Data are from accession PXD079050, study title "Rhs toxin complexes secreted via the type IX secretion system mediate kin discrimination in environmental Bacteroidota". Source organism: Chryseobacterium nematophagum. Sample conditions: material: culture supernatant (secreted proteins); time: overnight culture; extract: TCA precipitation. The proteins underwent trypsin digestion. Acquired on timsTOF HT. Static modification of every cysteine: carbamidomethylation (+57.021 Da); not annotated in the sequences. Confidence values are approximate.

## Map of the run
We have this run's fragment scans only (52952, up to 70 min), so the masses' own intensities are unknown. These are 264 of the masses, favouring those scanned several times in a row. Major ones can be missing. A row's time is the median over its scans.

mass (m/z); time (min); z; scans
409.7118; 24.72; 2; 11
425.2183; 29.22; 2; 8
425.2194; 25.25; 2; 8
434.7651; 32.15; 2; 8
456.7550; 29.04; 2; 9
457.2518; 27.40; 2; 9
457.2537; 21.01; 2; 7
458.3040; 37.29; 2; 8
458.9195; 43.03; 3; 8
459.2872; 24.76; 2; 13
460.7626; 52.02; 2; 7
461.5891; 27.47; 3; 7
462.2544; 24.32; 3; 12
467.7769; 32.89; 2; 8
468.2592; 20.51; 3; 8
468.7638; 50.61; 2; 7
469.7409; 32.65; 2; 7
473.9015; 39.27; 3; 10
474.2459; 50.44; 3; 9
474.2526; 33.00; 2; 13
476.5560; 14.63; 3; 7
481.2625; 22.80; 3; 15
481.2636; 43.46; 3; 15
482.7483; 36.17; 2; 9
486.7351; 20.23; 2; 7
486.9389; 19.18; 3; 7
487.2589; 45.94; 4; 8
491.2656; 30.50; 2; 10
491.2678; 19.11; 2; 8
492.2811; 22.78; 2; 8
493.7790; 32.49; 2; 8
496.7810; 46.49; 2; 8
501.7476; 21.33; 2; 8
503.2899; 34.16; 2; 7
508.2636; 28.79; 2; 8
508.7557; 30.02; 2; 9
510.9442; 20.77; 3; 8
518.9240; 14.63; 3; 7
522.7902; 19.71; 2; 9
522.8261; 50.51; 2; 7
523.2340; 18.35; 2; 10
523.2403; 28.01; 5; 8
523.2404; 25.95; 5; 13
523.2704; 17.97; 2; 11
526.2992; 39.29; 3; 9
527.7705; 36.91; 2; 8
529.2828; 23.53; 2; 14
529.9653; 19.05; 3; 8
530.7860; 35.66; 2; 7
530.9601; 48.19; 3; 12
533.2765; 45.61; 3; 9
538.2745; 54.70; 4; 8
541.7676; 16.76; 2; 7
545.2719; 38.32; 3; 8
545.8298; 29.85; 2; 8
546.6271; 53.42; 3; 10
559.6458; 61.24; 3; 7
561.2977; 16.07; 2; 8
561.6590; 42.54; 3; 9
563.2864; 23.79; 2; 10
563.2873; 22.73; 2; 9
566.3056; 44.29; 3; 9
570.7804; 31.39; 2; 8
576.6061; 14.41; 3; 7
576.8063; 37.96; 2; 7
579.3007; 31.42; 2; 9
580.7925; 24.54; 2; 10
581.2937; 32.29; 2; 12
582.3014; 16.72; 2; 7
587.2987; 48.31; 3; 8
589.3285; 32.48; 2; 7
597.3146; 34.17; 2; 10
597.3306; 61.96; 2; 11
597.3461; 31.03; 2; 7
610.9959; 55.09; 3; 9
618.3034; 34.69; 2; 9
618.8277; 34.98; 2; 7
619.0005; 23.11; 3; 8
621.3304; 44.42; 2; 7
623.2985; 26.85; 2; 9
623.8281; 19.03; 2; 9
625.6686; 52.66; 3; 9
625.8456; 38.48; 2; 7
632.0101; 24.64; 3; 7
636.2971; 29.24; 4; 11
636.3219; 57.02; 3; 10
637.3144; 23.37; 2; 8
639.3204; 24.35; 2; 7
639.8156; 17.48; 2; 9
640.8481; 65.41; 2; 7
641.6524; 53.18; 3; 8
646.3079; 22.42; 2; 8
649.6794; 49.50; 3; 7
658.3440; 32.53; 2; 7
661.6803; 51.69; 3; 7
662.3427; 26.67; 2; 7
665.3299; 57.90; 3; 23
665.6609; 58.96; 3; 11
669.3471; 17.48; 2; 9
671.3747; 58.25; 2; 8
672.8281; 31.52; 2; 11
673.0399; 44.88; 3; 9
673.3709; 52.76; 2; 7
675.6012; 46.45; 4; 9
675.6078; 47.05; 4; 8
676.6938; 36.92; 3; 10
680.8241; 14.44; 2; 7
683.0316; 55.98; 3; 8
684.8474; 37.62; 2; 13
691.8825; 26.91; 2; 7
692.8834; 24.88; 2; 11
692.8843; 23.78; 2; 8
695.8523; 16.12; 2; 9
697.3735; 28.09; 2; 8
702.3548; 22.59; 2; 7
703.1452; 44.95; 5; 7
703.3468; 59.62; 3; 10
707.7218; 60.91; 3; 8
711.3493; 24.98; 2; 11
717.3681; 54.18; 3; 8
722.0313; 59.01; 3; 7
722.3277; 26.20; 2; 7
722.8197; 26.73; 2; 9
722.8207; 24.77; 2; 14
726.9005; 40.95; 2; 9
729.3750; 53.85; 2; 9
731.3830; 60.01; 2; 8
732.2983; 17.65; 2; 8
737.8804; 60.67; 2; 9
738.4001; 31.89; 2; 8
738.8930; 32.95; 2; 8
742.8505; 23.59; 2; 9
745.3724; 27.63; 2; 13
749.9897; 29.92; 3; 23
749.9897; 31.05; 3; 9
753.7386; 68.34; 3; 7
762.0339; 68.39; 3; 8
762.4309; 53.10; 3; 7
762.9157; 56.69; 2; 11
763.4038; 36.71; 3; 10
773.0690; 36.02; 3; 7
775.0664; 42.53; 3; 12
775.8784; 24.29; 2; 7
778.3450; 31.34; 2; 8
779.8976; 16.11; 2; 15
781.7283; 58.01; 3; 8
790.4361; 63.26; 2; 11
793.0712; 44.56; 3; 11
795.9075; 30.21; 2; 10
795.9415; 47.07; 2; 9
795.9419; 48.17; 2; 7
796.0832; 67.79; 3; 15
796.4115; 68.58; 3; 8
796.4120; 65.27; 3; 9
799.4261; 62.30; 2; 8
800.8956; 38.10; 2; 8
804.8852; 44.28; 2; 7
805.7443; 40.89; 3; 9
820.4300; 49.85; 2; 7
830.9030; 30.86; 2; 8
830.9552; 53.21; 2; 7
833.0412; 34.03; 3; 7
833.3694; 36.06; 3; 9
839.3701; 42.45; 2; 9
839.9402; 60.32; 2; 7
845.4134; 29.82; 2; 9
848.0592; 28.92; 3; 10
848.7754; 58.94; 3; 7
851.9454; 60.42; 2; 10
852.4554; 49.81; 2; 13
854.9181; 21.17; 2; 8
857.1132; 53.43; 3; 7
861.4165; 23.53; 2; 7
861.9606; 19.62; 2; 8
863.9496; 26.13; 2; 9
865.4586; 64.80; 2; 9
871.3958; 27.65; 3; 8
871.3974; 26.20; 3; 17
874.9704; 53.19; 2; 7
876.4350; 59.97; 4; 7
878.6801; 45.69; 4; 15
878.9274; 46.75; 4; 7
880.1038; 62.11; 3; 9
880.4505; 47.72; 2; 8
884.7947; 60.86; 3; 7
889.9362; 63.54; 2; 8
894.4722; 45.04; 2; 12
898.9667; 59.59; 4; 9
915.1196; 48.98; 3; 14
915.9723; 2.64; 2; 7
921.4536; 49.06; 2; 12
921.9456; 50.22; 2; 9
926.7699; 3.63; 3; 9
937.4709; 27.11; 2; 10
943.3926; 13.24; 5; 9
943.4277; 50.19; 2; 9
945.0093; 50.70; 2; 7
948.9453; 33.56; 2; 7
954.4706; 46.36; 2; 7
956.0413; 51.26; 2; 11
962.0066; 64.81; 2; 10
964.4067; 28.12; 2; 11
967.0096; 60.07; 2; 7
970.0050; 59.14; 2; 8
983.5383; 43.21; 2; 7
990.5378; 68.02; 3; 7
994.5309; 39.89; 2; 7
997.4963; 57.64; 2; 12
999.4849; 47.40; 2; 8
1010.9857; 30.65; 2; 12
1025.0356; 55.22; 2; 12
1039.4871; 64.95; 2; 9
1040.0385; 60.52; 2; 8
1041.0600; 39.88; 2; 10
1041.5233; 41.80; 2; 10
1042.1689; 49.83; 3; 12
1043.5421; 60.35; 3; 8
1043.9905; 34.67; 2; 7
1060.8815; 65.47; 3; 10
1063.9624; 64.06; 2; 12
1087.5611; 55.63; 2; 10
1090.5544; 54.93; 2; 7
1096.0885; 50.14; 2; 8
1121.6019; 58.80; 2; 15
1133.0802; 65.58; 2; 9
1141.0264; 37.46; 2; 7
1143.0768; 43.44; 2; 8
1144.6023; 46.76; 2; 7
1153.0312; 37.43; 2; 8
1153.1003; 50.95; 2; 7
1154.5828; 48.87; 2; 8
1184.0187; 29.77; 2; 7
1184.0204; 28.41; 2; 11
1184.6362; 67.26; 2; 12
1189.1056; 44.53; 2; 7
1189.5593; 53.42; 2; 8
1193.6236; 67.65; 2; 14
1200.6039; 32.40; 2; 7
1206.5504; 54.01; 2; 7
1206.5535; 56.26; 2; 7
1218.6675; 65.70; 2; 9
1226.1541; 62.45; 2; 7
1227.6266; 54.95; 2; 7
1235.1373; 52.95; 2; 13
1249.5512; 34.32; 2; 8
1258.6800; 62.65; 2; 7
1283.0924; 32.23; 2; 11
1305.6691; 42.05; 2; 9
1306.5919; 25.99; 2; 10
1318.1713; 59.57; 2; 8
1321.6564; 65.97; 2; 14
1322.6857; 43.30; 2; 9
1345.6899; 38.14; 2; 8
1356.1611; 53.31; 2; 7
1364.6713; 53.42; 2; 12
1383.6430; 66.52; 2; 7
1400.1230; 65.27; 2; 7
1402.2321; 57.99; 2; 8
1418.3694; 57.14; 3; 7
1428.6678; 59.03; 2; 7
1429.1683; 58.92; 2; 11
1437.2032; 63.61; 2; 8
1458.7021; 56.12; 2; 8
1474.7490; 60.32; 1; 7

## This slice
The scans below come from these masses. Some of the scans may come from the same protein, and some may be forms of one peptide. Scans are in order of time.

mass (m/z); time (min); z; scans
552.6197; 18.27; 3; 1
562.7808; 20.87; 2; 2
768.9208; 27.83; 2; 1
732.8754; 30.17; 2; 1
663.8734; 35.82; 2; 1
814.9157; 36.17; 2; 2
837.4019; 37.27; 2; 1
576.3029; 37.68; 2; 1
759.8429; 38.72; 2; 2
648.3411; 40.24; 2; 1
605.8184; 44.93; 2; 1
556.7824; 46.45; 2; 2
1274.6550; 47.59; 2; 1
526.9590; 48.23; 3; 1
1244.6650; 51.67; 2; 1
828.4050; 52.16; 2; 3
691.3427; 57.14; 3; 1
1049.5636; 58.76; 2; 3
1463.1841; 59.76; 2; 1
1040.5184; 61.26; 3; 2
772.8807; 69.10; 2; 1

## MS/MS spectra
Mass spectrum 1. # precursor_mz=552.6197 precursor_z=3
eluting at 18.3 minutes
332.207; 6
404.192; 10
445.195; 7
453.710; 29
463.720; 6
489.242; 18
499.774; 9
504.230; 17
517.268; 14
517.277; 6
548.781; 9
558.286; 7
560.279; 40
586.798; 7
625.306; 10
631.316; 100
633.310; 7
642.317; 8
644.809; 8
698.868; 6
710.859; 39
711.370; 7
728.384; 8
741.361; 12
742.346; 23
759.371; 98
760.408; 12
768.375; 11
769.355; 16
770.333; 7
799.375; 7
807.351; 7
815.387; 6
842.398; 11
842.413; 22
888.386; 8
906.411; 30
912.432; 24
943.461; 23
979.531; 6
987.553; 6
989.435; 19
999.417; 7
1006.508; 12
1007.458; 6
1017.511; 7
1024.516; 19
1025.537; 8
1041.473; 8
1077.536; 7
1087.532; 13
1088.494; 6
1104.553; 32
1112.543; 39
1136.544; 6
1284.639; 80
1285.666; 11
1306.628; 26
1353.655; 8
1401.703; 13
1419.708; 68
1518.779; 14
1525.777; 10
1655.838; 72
Peaks accounted for: nothing assigned
Putative peptide: unassigned

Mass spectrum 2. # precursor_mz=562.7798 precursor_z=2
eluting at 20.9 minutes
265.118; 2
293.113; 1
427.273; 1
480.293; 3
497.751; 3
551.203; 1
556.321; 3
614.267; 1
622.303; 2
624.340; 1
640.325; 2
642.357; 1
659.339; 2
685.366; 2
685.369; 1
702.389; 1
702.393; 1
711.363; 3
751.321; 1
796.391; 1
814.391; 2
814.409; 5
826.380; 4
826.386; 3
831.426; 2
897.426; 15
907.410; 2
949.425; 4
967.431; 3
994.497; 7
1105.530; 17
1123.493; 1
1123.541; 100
Peaks accounted for:
- 480.293: y4
- 640.325: y5
- 711.363: y6
- 826.386: y7
- 897.426: y8
Putative peptide: NIADACPVHK
Conf.: fairly confident, 90%
Could also be: none
Probable second peptide in the scan: EYEEELRR, 2+, precursor 562.28. Ions: b2 293.113, b4 551.203, y5 702.389, b7 949.425, y7 994.497

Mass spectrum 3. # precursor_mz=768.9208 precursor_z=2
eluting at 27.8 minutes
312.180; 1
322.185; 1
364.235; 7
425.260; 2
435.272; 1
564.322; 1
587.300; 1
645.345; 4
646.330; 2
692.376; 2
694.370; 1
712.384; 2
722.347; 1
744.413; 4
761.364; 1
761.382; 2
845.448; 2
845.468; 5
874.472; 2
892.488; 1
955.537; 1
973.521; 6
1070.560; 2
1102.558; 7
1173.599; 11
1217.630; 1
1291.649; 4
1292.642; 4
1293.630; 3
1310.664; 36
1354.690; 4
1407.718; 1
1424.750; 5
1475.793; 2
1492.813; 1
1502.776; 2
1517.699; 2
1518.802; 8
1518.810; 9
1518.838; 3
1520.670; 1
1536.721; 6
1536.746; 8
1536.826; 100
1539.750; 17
Peaks accounted for:
- 312.180: y2
- 425.260: y3
- 645.345: y5
- 744.413: y6
- 845.468: y7
- 973.521: y8
- 1102.558: y9
- 1173.599: y10
- 587.300: y10(2+)
- 1310.664: y11
- 712.384: y12(2+)
- 364.235: b3
- 435.272: b4
- 564.322: b5
- 692.376: b6
- 892.488: b8
- 1292.642: y11-H2O
- 1293.630: y11-NH3
- 874.472: b8-H2O
- 1536.826: prec
- 322.185: internal LHA
Putative peptide: ILHAEQTVGYIHR
Conf.: confident, 99%
Could also be: none

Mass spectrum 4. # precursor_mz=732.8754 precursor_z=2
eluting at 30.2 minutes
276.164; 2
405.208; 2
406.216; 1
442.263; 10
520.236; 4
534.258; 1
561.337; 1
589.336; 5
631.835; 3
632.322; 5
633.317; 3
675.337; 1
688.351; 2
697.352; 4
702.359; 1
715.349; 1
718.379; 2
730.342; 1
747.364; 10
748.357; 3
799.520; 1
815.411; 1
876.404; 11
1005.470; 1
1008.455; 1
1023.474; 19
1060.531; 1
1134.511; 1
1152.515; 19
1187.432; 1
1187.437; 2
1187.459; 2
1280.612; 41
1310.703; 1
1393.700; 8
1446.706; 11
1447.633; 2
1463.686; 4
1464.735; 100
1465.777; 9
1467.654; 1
Peaks accounted for:
- 276.164: y2
- 405.208: y3
- 520.236: y4
- 633.317: y5
- 747.364: y6
- 876.404: y7
- 1023.474: y8
- 1152.515: y9
- 1280.612: y10
- 1393.700: y11
- 697.352: y11(2+)
- 442.263: b4
- 589.336: b5
- 718.379: b6
- 1060.531: b9
- 730.342: y6-NH3
- 1005.470: y8-H2O
- 1134.511: y9-H2O
- 688.351: y11-H2O(2+)
- 561.337: a5
- 1464.735: prec
- 534.258: internal KEFE
Putative peptide: ALKEFENIDETR
Conf.: confident, 99%
Could also be: none

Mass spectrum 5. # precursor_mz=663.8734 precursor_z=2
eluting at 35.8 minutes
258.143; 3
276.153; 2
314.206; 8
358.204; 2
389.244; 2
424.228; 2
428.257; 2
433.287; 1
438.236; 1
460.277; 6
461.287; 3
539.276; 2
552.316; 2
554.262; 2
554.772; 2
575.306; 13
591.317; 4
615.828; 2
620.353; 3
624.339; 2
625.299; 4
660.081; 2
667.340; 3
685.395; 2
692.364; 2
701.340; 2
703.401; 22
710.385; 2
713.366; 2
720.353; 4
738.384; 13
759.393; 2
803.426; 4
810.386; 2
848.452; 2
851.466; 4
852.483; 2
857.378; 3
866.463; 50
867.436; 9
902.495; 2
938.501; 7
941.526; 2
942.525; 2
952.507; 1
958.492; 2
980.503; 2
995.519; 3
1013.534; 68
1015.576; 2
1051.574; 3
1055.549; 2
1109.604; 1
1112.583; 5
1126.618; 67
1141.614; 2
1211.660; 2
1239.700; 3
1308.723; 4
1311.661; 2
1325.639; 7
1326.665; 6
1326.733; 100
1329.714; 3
Peaks accounted for:
- 276.153: y2
- 389.244: y3
- 460.277: y4
- 575.306: y5
- 703.401: y6
- 866.463: y7
- 1013.534: y8
- 1126.618: y9
- 1239.700: y10
- 620.353: y10(2+)
- 314.206: b3
- 624.339: b5
- 938.501: b8
- 1051.574: b9
- 258.143: y2-H2O
- 685.395: y6-H2O
- 848.452: y7-H2O
- 995.519: y8-H2O
- 1109.604: y9-NH3
- 1326.733: prec
- 552.316: internal IFYK
- 554.262: internal FYKD
Putative peptide: SIIFYKDAIEK
Conf.: confident, 99%
Could also be: none

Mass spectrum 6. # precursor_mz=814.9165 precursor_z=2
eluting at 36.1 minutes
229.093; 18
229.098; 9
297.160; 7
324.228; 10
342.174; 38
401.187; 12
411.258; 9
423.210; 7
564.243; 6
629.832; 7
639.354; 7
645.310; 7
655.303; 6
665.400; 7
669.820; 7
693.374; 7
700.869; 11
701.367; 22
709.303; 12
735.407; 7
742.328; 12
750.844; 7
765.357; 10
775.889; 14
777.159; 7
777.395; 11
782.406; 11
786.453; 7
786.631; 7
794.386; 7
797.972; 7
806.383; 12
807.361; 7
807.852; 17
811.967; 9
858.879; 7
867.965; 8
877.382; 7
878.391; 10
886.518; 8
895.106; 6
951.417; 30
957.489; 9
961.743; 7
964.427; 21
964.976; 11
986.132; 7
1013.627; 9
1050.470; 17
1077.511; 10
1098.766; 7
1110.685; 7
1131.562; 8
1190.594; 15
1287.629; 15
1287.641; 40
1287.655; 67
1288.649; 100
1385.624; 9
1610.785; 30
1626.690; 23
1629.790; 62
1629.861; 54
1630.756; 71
Peaks accounted for:
- 877.382: y8
- 964.427: y9
- 1077.511: y10
- 1190.594: y11
- 1287.641: y12
- 700.869: y13(2+)
- 229.093: b2
- 342.174: b3
- 665.400: b6
- 735.407: b7-NH3
- 806.383: prec-NH3(2+)
Putative peptide: NNIPIISGDENESVK
Conf.: fairly confident, 90%
Could also be: none

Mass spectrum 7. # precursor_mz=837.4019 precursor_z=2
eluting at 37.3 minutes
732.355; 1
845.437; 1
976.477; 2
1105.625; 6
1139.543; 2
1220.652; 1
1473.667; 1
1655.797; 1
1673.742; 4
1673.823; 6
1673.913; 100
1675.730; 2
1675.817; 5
Peaks accounted for:
- 732.355: y6
- 845.437: y7
- 976.477: y8
- 1139.543: y9
- 1473.667: y12
Putative peptide: TVNGYYMLEQQAEK
Conf.: fairly confident, 90%
Could also be: none

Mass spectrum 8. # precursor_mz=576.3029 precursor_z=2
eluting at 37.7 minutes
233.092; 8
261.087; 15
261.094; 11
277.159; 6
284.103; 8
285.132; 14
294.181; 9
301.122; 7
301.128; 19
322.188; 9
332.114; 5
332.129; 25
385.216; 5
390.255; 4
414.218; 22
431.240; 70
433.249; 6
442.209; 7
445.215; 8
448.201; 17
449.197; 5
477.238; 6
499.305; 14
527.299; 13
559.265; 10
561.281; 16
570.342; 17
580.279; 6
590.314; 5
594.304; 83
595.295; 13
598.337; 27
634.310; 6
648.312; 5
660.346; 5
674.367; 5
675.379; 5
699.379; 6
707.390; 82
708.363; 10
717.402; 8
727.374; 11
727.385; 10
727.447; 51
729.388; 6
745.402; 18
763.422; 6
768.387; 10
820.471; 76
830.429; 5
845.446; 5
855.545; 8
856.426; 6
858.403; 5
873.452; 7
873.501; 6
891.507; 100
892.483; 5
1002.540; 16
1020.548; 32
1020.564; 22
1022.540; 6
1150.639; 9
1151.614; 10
Peaks accounted for:
- 294.181: y2
- 431.240: y3
- 594.304: y4
- 707.390: y5
- 820.471: y6
- 891.507: y7
- 1020.548: y8
- 261.087: b2
- 332.129: b3
- 445.215: b4
- 277.159: y2-NH3
- 414.218: y3-NH3
- 1002.540: y8-H2O
- 233.092: a2
- 285.132: internal HF
- 301.128: internal YH
- 527.299: internal LIYH
- 561.281: internal IYHF
Putative peptide: MEALIYHFK
Conf.: confident, 99%
Could also be: none

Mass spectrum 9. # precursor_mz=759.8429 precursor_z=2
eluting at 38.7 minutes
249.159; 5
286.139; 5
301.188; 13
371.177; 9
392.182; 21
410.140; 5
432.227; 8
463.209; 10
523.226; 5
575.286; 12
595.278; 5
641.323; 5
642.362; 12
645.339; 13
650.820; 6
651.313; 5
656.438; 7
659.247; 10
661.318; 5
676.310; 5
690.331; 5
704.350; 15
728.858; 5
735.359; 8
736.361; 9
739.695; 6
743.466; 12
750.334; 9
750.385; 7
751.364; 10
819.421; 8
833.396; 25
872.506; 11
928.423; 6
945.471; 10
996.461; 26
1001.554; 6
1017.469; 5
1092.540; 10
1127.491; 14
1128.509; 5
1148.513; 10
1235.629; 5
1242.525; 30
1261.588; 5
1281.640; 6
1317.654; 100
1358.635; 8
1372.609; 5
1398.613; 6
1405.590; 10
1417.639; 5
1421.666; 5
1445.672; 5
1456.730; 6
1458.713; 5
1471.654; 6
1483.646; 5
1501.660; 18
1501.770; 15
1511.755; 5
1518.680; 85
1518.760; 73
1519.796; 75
Peaks accounted for:
- 463.209: y4
- 704.350: y6
- 833.396: y7
- 996.461: y8
- 1127.491: y9
- 1242.525: y10
- 1405.590: y11
- 392.182: b3
- 523.226: b4
- 249.159: a2
- 1518.680: prec
Putative peptide: IYDMYEQICGAR
Conf.: confident, 99%
Could also be: none

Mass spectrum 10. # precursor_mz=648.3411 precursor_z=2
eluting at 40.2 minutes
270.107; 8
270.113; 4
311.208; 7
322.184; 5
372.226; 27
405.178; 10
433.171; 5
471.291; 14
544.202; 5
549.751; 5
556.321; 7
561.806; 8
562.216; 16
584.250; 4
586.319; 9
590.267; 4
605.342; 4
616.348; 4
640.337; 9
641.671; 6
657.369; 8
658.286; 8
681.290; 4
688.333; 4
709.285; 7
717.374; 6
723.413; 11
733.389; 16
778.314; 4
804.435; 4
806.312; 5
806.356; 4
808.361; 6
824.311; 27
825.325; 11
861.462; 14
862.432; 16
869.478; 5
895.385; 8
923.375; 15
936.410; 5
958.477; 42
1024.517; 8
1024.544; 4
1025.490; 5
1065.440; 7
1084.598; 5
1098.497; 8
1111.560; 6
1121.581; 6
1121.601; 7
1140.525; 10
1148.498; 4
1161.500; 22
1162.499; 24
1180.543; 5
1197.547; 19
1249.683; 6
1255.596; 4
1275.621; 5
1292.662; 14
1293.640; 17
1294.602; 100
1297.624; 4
Peaks accounted for:
- 556.321: y5
- 657.369: y6
- 804.435: y7
- 861.462: y8
- 1024.517: y9
- 1111.560: y10
- 1121.581: b11
- 640.337: y6-NH3
Putative peptide: ALSYGFTGPNLR
Conf.: fairly confident, 90%
Could also be: none

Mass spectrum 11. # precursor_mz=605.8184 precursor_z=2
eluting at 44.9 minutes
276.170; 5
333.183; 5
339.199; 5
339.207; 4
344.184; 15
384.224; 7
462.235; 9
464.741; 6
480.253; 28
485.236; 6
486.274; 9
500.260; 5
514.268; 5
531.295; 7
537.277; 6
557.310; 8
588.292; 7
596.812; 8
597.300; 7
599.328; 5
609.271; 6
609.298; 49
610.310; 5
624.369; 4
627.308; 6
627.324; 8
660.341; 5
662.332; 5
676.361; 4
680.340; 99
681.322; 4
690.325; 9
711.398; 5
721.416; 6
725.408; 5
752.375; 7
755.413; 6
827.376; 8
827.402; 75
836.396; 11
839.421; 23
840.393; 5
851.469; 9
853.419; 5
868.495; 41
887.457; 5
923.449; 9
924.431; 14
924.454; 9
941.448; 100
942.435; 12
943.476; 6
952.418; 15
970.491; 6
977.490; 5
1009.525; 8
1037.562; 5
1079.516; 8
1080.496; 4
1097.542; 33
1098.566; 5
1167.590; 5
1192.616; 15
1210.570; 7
Peaks accounted for:
- 276.170: y2
- 333.183: y3
- 480.253: y4
- 609.298: y5
- 680.340: y6
- 827.402: y7
- 941.448: y8
- 1097.542: y10
- 384.224: b4
- 531.295: b5
- 662.332: y6-H2O
- 923.449: y8-H2O
- 924.431: y8-NH3
- 1079.516: y10-H2O
- 1080.496: y10-NH3
- 514.268: b5-NH3
- 596.812: prec-H2O(2+)
- 597.300: prec-NH3(2+)
- 924.454: y8-H2O+i
Putative peptide: LGVNFAEFGTR
Conf.: confident, 99%
Could also be: none

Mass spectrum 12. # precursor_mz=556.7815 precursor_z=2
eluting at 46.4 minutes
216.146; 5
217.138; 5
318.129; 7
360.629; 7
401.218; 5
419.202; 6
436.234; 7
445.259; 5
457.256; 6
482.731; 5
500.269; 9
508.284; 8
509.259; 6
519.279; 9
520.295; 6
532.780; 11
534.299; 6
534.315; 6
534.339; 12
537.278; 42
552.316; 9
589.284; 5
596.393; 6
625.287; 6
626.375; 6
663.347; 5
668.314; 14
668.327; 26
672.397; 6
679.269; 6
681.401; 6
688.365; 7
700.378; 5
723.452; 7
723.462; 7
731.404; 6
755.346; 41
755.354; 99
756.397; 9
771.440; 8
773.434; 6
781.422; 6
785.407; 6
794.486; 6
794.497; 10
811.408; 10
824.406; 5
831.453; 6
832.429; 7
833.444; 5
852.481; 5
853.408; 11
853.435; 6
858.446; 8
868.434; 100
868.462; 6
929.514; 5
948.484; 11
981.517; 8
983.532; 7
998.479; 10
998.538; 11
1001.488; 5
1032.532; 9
Peaks accounted for:
- 436.234: y4
- 537.278: y5
- 668.314: y6
- 755.354: y7
- 868.434: y8
- 981.517: y9
- 419.202: y4-NH3
- 217.138: a2
Putative peptide: MILSMTGFGR
Conf.: confident, 99%
Could also be: none

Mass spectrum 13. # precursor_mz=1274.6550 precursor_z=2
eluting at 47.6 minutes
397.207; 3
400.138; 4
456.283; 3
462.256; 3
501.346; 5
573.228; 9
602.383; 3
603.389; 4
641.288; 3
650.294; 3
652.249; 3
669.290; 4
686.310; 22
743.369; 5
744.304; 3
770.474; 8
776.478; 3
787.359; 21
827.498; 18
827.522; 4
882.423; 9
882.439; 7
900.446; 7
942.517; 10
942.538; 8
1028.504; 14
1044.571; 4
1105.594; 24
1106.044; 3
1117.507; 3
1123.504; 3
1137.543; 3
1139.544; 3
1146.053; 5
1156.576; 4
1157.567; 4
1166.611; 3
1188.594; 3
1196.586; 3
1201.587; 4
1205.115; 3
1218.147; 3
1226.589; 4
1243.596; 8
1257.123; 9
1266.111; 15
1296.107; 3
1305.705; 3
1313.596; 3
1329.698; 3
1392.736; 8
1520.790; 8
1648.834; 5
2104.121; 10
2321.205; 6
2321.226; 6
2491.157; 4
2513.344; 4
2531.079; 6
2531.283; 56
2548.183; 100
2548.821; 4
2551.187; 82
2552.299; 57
Peaks accounted for:
- 501.346: y4
- 602.383: y5
- 770.474: y7
- 827.498: y8
- 942.517: y9
- 1105.594: y10
- 1305.705: y12
- 1392.736: y13
- 1520.790: y14
- 1648.834: y15
- 2104.121: y19
- 573.228: b5
- 686.310: b6
- 787.359: b7
- 900.446: b8
- 1028.504: b9
- 1156.576: b10
- 1243.596: b11
- 669.290: b6-NH3
- 882.439: b8-H2O
- 1139.544: b10-NH3
- 1226.589: b11-NH3
- 1313.596: b12-NH3
- 1266.111: prec-NH3(2+)
- 456.283: internal QITL
Putative peptide: NNSEQITLQQSSIYDGPATQLIK
Conf.: confident, 99%
Could also be: none

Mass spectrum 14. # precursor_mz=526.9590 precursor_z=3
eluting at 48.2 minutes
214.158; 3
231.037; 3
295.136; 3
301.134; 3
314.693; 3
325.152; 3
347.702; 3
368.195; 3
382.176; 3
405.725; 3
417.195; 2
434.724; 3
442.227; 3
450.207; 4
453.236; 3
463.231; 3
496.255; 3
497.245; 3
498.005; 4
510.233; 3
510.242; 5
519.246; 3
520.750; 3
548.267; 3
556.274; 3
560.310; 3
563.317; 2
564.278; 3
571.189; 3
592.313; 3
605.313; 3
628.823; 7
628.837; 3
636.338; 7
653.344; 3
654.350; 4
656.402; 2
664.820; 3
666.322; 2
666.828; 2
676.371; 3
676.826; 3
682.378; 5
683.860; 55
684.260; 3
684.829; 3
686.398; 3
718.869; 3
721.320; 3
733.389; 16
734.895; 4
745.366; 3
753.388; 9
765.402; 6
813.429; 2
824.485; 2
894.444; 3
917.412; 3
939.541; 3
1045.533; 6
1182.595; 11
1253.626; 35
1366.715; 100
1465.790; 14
Peaks accounted for:
- 442.227: y6(2+)
- 556.274: y8(2+)
- 1182.595: y9
- 1253.626: y10
- 1366.715: y11
- 683.860: y11(2+)
- 1465.790: y12
- 733.389: y12(2+)
Putative peptide: IVIAAIDRFEEFR
Conf.: fairly confident, 85%
Could also be: something else (doubtful, 15%)

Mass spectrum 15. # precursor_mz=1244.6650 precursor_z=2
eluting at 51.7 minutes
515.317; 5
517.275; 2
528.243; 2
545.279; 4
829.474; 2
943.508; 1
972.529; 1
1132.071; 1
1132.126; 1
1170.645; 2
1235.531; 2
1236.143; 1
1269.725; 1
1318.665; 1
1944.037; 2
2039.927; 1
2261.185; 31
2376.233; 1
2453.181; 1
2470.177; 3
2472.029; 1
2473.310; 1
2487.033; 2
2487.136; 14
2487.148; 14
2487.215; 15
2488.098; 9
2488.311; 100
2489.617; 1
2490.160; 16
Peaks accounted for:
- 515.317: y5
- 829.474: y8
- 943.508: y9
- 1170.645: y11
- 1269.725: y12
- 1944.037: y18
- 972.529: y18(2+)
- 2261.185: y21
- 545.279: b5
- 1318.665: b12
- 528.243: b5-NH3
- 517.275: a5
- 1236.143: prec-NH3(2+)
- 2488.311: prec
Putative peptide: INPGYPIEYTAVNINSNLPATVK
Conf.: fairly confident, 90%
Could also be: none

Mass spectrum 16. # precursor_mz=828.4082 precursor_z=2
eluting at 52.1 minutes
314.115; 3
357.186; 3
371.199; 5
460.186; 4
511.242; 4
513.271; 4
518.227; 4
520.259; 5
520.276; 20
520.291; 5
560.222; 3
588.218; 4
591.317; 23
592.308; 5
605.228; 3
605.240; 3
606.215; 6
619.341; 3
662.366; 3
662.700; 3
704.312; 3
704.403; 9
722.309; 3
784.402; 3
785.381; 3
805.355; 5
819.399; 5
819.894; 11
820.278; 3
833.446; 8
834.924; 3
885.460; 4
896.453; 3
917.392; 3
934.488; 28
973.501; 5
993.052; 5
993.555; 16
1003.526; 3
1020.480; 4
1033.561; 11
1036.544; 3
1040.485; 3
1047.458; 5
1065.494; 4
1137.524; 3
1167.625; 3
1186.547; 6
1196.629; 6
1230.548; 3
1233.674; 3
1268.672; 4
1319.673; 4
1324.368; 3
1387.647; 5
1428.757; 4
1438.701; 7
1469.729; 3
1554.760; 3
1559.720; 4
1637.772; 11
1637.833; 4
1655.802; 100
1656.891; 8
Peaks accounted for:
- 520.276: y4
- 591.317: y5
- 704.403: y6
- 833.446: y7
- 934.488: y8
- 1033.561: y9
- 1196.629: y10
- 1469.729: y13
- 460.186: b4
- 722.309: b6
- 1065.494: b9
- 605.240: b5-H2O
- 606.215: b5-NH3
- 704.312: b6-H2O
- 805.355: b7-H2O
- 819.399: prec-H2O(2+)
- 819.894: prec-NH3(2+)
- 1655.802: prec
Putative peptide: WN(+0.98)GTYVTELAPFEK
Conf.: confident, 98%
Could also be: none

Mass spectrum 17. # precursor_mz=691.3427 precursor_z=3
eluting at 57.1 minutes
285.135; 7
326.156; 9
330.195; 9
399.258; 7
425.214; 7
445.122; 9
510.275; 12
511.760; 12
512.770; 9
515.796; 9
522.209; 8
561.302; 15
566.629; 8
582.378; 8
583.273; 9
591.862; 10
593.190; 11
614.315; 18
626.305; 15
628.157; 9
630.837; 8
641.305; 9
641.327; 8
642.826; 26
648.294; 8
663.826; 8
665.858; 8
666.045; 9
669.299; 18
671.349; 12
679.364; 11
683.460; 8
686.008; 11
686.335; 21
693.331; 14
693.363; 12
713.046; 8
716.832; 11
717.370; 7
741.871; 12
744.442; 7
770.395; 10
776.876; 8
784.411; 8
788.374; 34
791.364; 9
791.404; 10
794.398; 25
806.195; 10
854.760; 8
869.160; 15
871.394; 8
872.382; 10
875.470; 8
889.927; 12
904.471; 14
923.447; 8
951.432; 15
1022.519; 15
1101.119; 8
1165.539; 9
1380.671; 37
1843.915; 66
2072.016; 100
Peaks accounted for:
- 794.398: y6
- 1022.519: y8
- 511.760: y8(2+)
- 561.302: y9(2+)
- 642.826: y10(2+)
- 1843.915: y14
- 641.305: b5
- 788.374: b6
- 951.432: b7
- 1165.539: b9
- 583.273: b9(2+)
- 889.927: b14(2+)
- 923.447: a7
- 2072.016: prec
Putative peptide: DLFHQFYVDLEQKDFK
Conf.: confident, 99%
Could also be: none

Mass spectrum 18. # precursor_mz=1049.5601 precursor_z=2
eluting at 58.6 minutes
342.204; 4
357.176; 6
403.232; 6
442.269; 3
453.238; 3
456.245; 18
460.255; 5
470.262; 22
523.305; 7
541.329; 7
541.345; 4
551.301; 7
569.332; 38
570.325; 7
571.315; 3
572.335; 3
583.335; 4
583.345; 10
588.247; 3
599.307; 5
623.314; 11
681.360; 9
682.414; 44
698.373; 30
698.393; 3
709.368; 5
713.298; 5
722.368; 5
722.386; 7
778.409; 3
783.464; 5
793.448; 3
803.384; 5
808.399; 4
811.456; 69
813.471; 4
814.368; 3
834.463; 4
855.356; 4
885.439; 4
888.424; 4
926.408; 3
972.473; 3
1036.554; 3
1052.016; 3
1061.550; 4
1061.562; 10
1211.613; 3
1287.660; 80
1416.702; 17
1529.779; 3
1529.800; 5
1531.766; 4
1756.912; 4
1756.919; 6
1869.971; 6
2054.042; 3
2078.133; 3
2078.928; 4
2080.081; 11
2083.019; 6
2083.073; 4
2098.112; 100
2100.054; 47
Peaks accounted for: nothing assigned
Putative peptide: no confident match

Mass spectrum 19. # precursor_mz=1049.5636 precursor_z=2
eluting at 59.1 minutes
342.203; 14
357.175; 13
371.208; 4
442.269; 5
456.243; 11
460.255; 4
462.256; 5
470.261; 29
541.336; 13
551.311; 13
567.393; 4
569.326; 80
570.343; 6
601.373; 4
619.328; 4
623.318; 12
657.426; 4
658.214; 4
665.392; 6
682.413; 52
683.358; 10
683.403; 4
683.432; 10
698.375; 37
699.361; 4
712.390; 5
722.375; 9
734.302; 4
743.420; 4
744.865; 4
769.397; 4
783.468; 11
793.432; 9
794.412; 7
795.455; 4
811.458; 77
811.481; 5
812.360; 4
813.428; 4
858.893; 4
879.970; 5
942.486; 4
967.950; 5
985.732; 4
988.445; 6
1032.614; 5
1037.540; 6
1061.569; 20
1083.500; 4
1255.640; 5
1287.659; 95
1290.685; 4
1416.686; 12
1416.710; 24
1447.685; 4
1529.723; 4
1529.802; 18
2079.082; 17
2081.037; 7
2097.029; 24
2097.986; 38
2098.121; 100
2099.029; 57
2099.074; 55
Peaks accounted for: nothing assigned
Putative peptide: no confident match

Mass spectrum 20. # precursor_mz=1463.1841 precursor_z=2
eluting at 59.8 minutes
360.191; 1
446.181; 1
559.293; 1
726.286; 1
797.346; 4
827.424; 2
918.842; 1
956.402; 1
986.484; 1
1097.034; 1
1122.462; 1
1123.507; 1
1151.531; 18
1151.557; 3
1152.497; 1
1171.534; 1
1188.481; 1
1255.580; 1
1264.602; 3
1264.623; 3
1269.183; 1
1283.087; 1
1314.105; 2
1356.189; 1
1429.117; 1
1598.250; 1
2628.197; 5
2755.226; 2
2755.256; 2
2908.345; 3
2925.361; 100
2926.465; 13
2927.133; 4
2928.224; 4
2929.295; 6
Peaks accounted for:
- 797.346: y7
- 1151.531: y11
- 1264.623: y12
- 1314.105: y23(2+)
- 2755.256: y24
- 559.293: b5
- 2925.361: prec
Putative peptide: VAQPYSSYQDFDFIIPVGTAGDTYDR
Conf.: tentative, 60%
Could also be: something else (tentative, 40%)

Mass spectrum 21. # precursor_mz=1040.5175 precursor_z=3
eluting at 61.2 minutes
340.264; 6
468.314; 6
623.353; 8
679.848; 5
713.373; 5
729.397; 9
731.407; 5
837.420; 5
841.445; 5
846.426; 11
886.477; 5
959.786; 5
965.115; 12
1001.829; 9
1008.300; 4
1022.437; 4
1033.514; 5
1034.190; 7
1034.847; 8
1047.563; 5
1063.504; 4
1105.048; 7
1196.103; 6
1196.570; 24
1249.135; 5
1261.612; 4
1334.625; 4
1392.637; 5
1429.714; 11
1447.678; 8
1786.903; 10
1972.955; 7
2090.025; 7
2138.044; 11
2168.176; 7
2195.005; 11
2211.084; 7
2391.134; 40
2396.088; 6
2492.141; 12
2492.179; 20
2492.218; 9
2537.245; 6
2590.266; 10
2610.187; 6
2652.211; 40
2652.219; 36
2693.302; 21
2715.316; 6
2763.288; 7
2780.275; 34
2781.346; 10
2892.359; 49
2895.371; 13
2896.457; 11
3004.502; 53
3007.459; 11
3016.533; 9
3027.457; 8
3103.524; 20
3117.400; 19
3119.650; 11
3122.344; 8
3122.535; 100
Peaks accounted for:
- 2195.005: y19
- 2391.134: y21
- 2492.179: y22
- 2652.211: y23
- 2780.275: y24
- 468.314: b4
- 729.397: b6
Putative peptide: IIIQCTPVGTFPHIEDCLDFPFEGVSK
Conf.: tentative, 60%
Could also be: something else (tentative, 40%)

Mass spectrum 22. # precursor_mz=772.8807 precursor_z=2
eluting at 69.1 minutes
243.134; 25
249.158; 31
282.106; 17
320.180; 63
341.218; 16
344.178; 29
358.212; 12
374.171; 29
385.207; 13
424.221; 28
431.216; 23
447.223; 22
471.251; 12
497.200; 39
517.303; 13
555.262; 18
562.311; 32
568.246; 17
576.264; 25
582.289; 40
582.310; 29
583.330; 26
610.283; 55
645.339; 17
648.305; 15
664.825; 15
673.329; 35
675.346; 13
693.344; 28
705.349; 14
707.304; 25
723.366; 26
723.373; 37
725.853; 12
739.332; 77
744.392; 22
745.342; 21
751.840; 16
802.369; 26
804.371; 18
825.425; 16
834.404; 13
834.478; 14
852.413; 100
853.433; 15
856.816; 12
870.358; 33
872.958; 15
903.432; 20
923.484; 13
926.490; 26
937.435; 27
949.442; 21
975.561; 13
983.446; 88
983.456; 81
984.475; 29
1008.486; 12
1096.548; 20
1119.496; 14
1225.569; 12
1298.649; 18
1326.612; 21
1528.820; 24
Peaks accounted for:
- 320.180: y3
- 562.311: y5
- 693.344: y6
- 424.221: b3
- 610.283: b5
- 723.373: b6
- 852.413: b7
- 983.456: b8
- 1096.548: b9
- 1225.569: b10
- 1326.612: b11
- 431.216: y4-H2O
- 675.346: y6-H2O
- 804.371: y7-H2O
- 705.349: b6-H2O
- 834.404: b7-H2O
- 249.158: a2
- 582.289: a5
- 344.178: internal LET
- 374.171: internal LEM
- 447.223: internal FGEL
- 497.200: internal YFGE
Putative peptide: IYFGELEMLETSL
Conf.: confident, 99%
Could also be: none

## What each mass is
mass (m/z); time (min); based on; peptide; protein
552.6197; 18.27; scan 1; no label; -
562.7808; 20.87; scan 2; NIADACPVHK; OsmC family peroxiredoxin (A0A3M7LA79)
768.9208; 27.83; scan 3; ILHAEQTVGYIHR; nuoD
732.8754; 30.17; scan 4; ALKEFENIDETR; YicC family protein (A0A3M7L6S7)
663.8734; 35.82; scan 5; SIIFYKDAIEK; msrA
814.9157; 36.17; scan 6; NNIPIISGDENESVK; Dihydrofolate synthase/folylpolyglutamate synthase (A0A3M7LH17)
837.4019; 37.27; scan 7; TVNGYYMLEQQAEK; Shikimate dehydrogenase (A0A3M7LEC8)
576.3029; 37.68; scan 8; MEALIYHFK; nuoD
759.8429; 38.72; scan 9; IYDMYEQICGAR; nuoD
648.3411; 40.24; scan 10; ALSYGFTGPNLR; nuoD
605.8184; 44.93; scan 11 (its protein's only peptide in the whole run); LGVNFAEFGTR; pncB (rests on one peptide)
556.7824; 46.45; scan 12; MILSMTGFGR; YicC family protein (A0A3M7L6S7)
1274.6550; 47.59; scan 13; NNSEQITLQQSSIYDGPATQLIK; Thiol-activated cytolysin (A0A3M7LEM4)
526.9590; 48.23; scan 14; IVIAAIDRFEEFR; YicC family protein (A0A3M7L6S7)
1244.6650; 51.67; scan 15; INPGYPIEYTAVNINSNLPATVK; Thiol-activated cytolysin (A0A3M7LEM4)
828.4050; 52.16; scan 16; WN(+0.98)GTYVTELAPFEK; msrA
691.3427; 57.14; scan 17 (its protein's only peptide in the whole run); DLFHQFYVDLEQKDFK; Acyl-CoA thioesterase (A0A3M7LCL8) (rests on one peptide)
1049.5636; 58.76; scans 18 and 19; no label; -
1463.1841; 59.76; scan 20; VAQPYSSYQDFDFIIPVGTAGDTYDR (uncertain); nuoD, if the peptide is right
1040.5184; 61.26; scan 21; IIIQCTPVGTFPHIEDCLDFPFEGVSK (uncertain); Shikimate dehydrogenase (A0A3M7LEC8), if the peptide is right
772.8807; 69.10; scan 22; IYFGELEMLETSL; msrA

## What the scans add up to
- Scans 3, 8, 9 and 10: 4 peptides of NADH-quinone oxidoreductase subunit D (nuoD, A0A3M7LFQ2). These scans cover residues 50-62, 154-165, 227-238 and 319-327 of its 407 residues. Scan 20 may belong here too.
- Scans 4, 12 and 14: 3 peptides of YicC family protein (D1632_16430, A0A3M7L6S7). These scans cover residues 1-10, 132-144 and 187-198 of its 285 residues.
- Scans 5, 16 and 22: 3 peptides of Peptide methionine sulfoxide reductase MsrA (msrA, A0A3M7LF26). These scans cover residues 100-110, 126-139 and 173-185 of its 185 residues.
- Scans 13 and 15: 2 peptides of Thiol-activated cytolysin (D1632_04090, A0A3M7LEM4). These scans cover residues 27-49 and 355-377 of its 538 residues.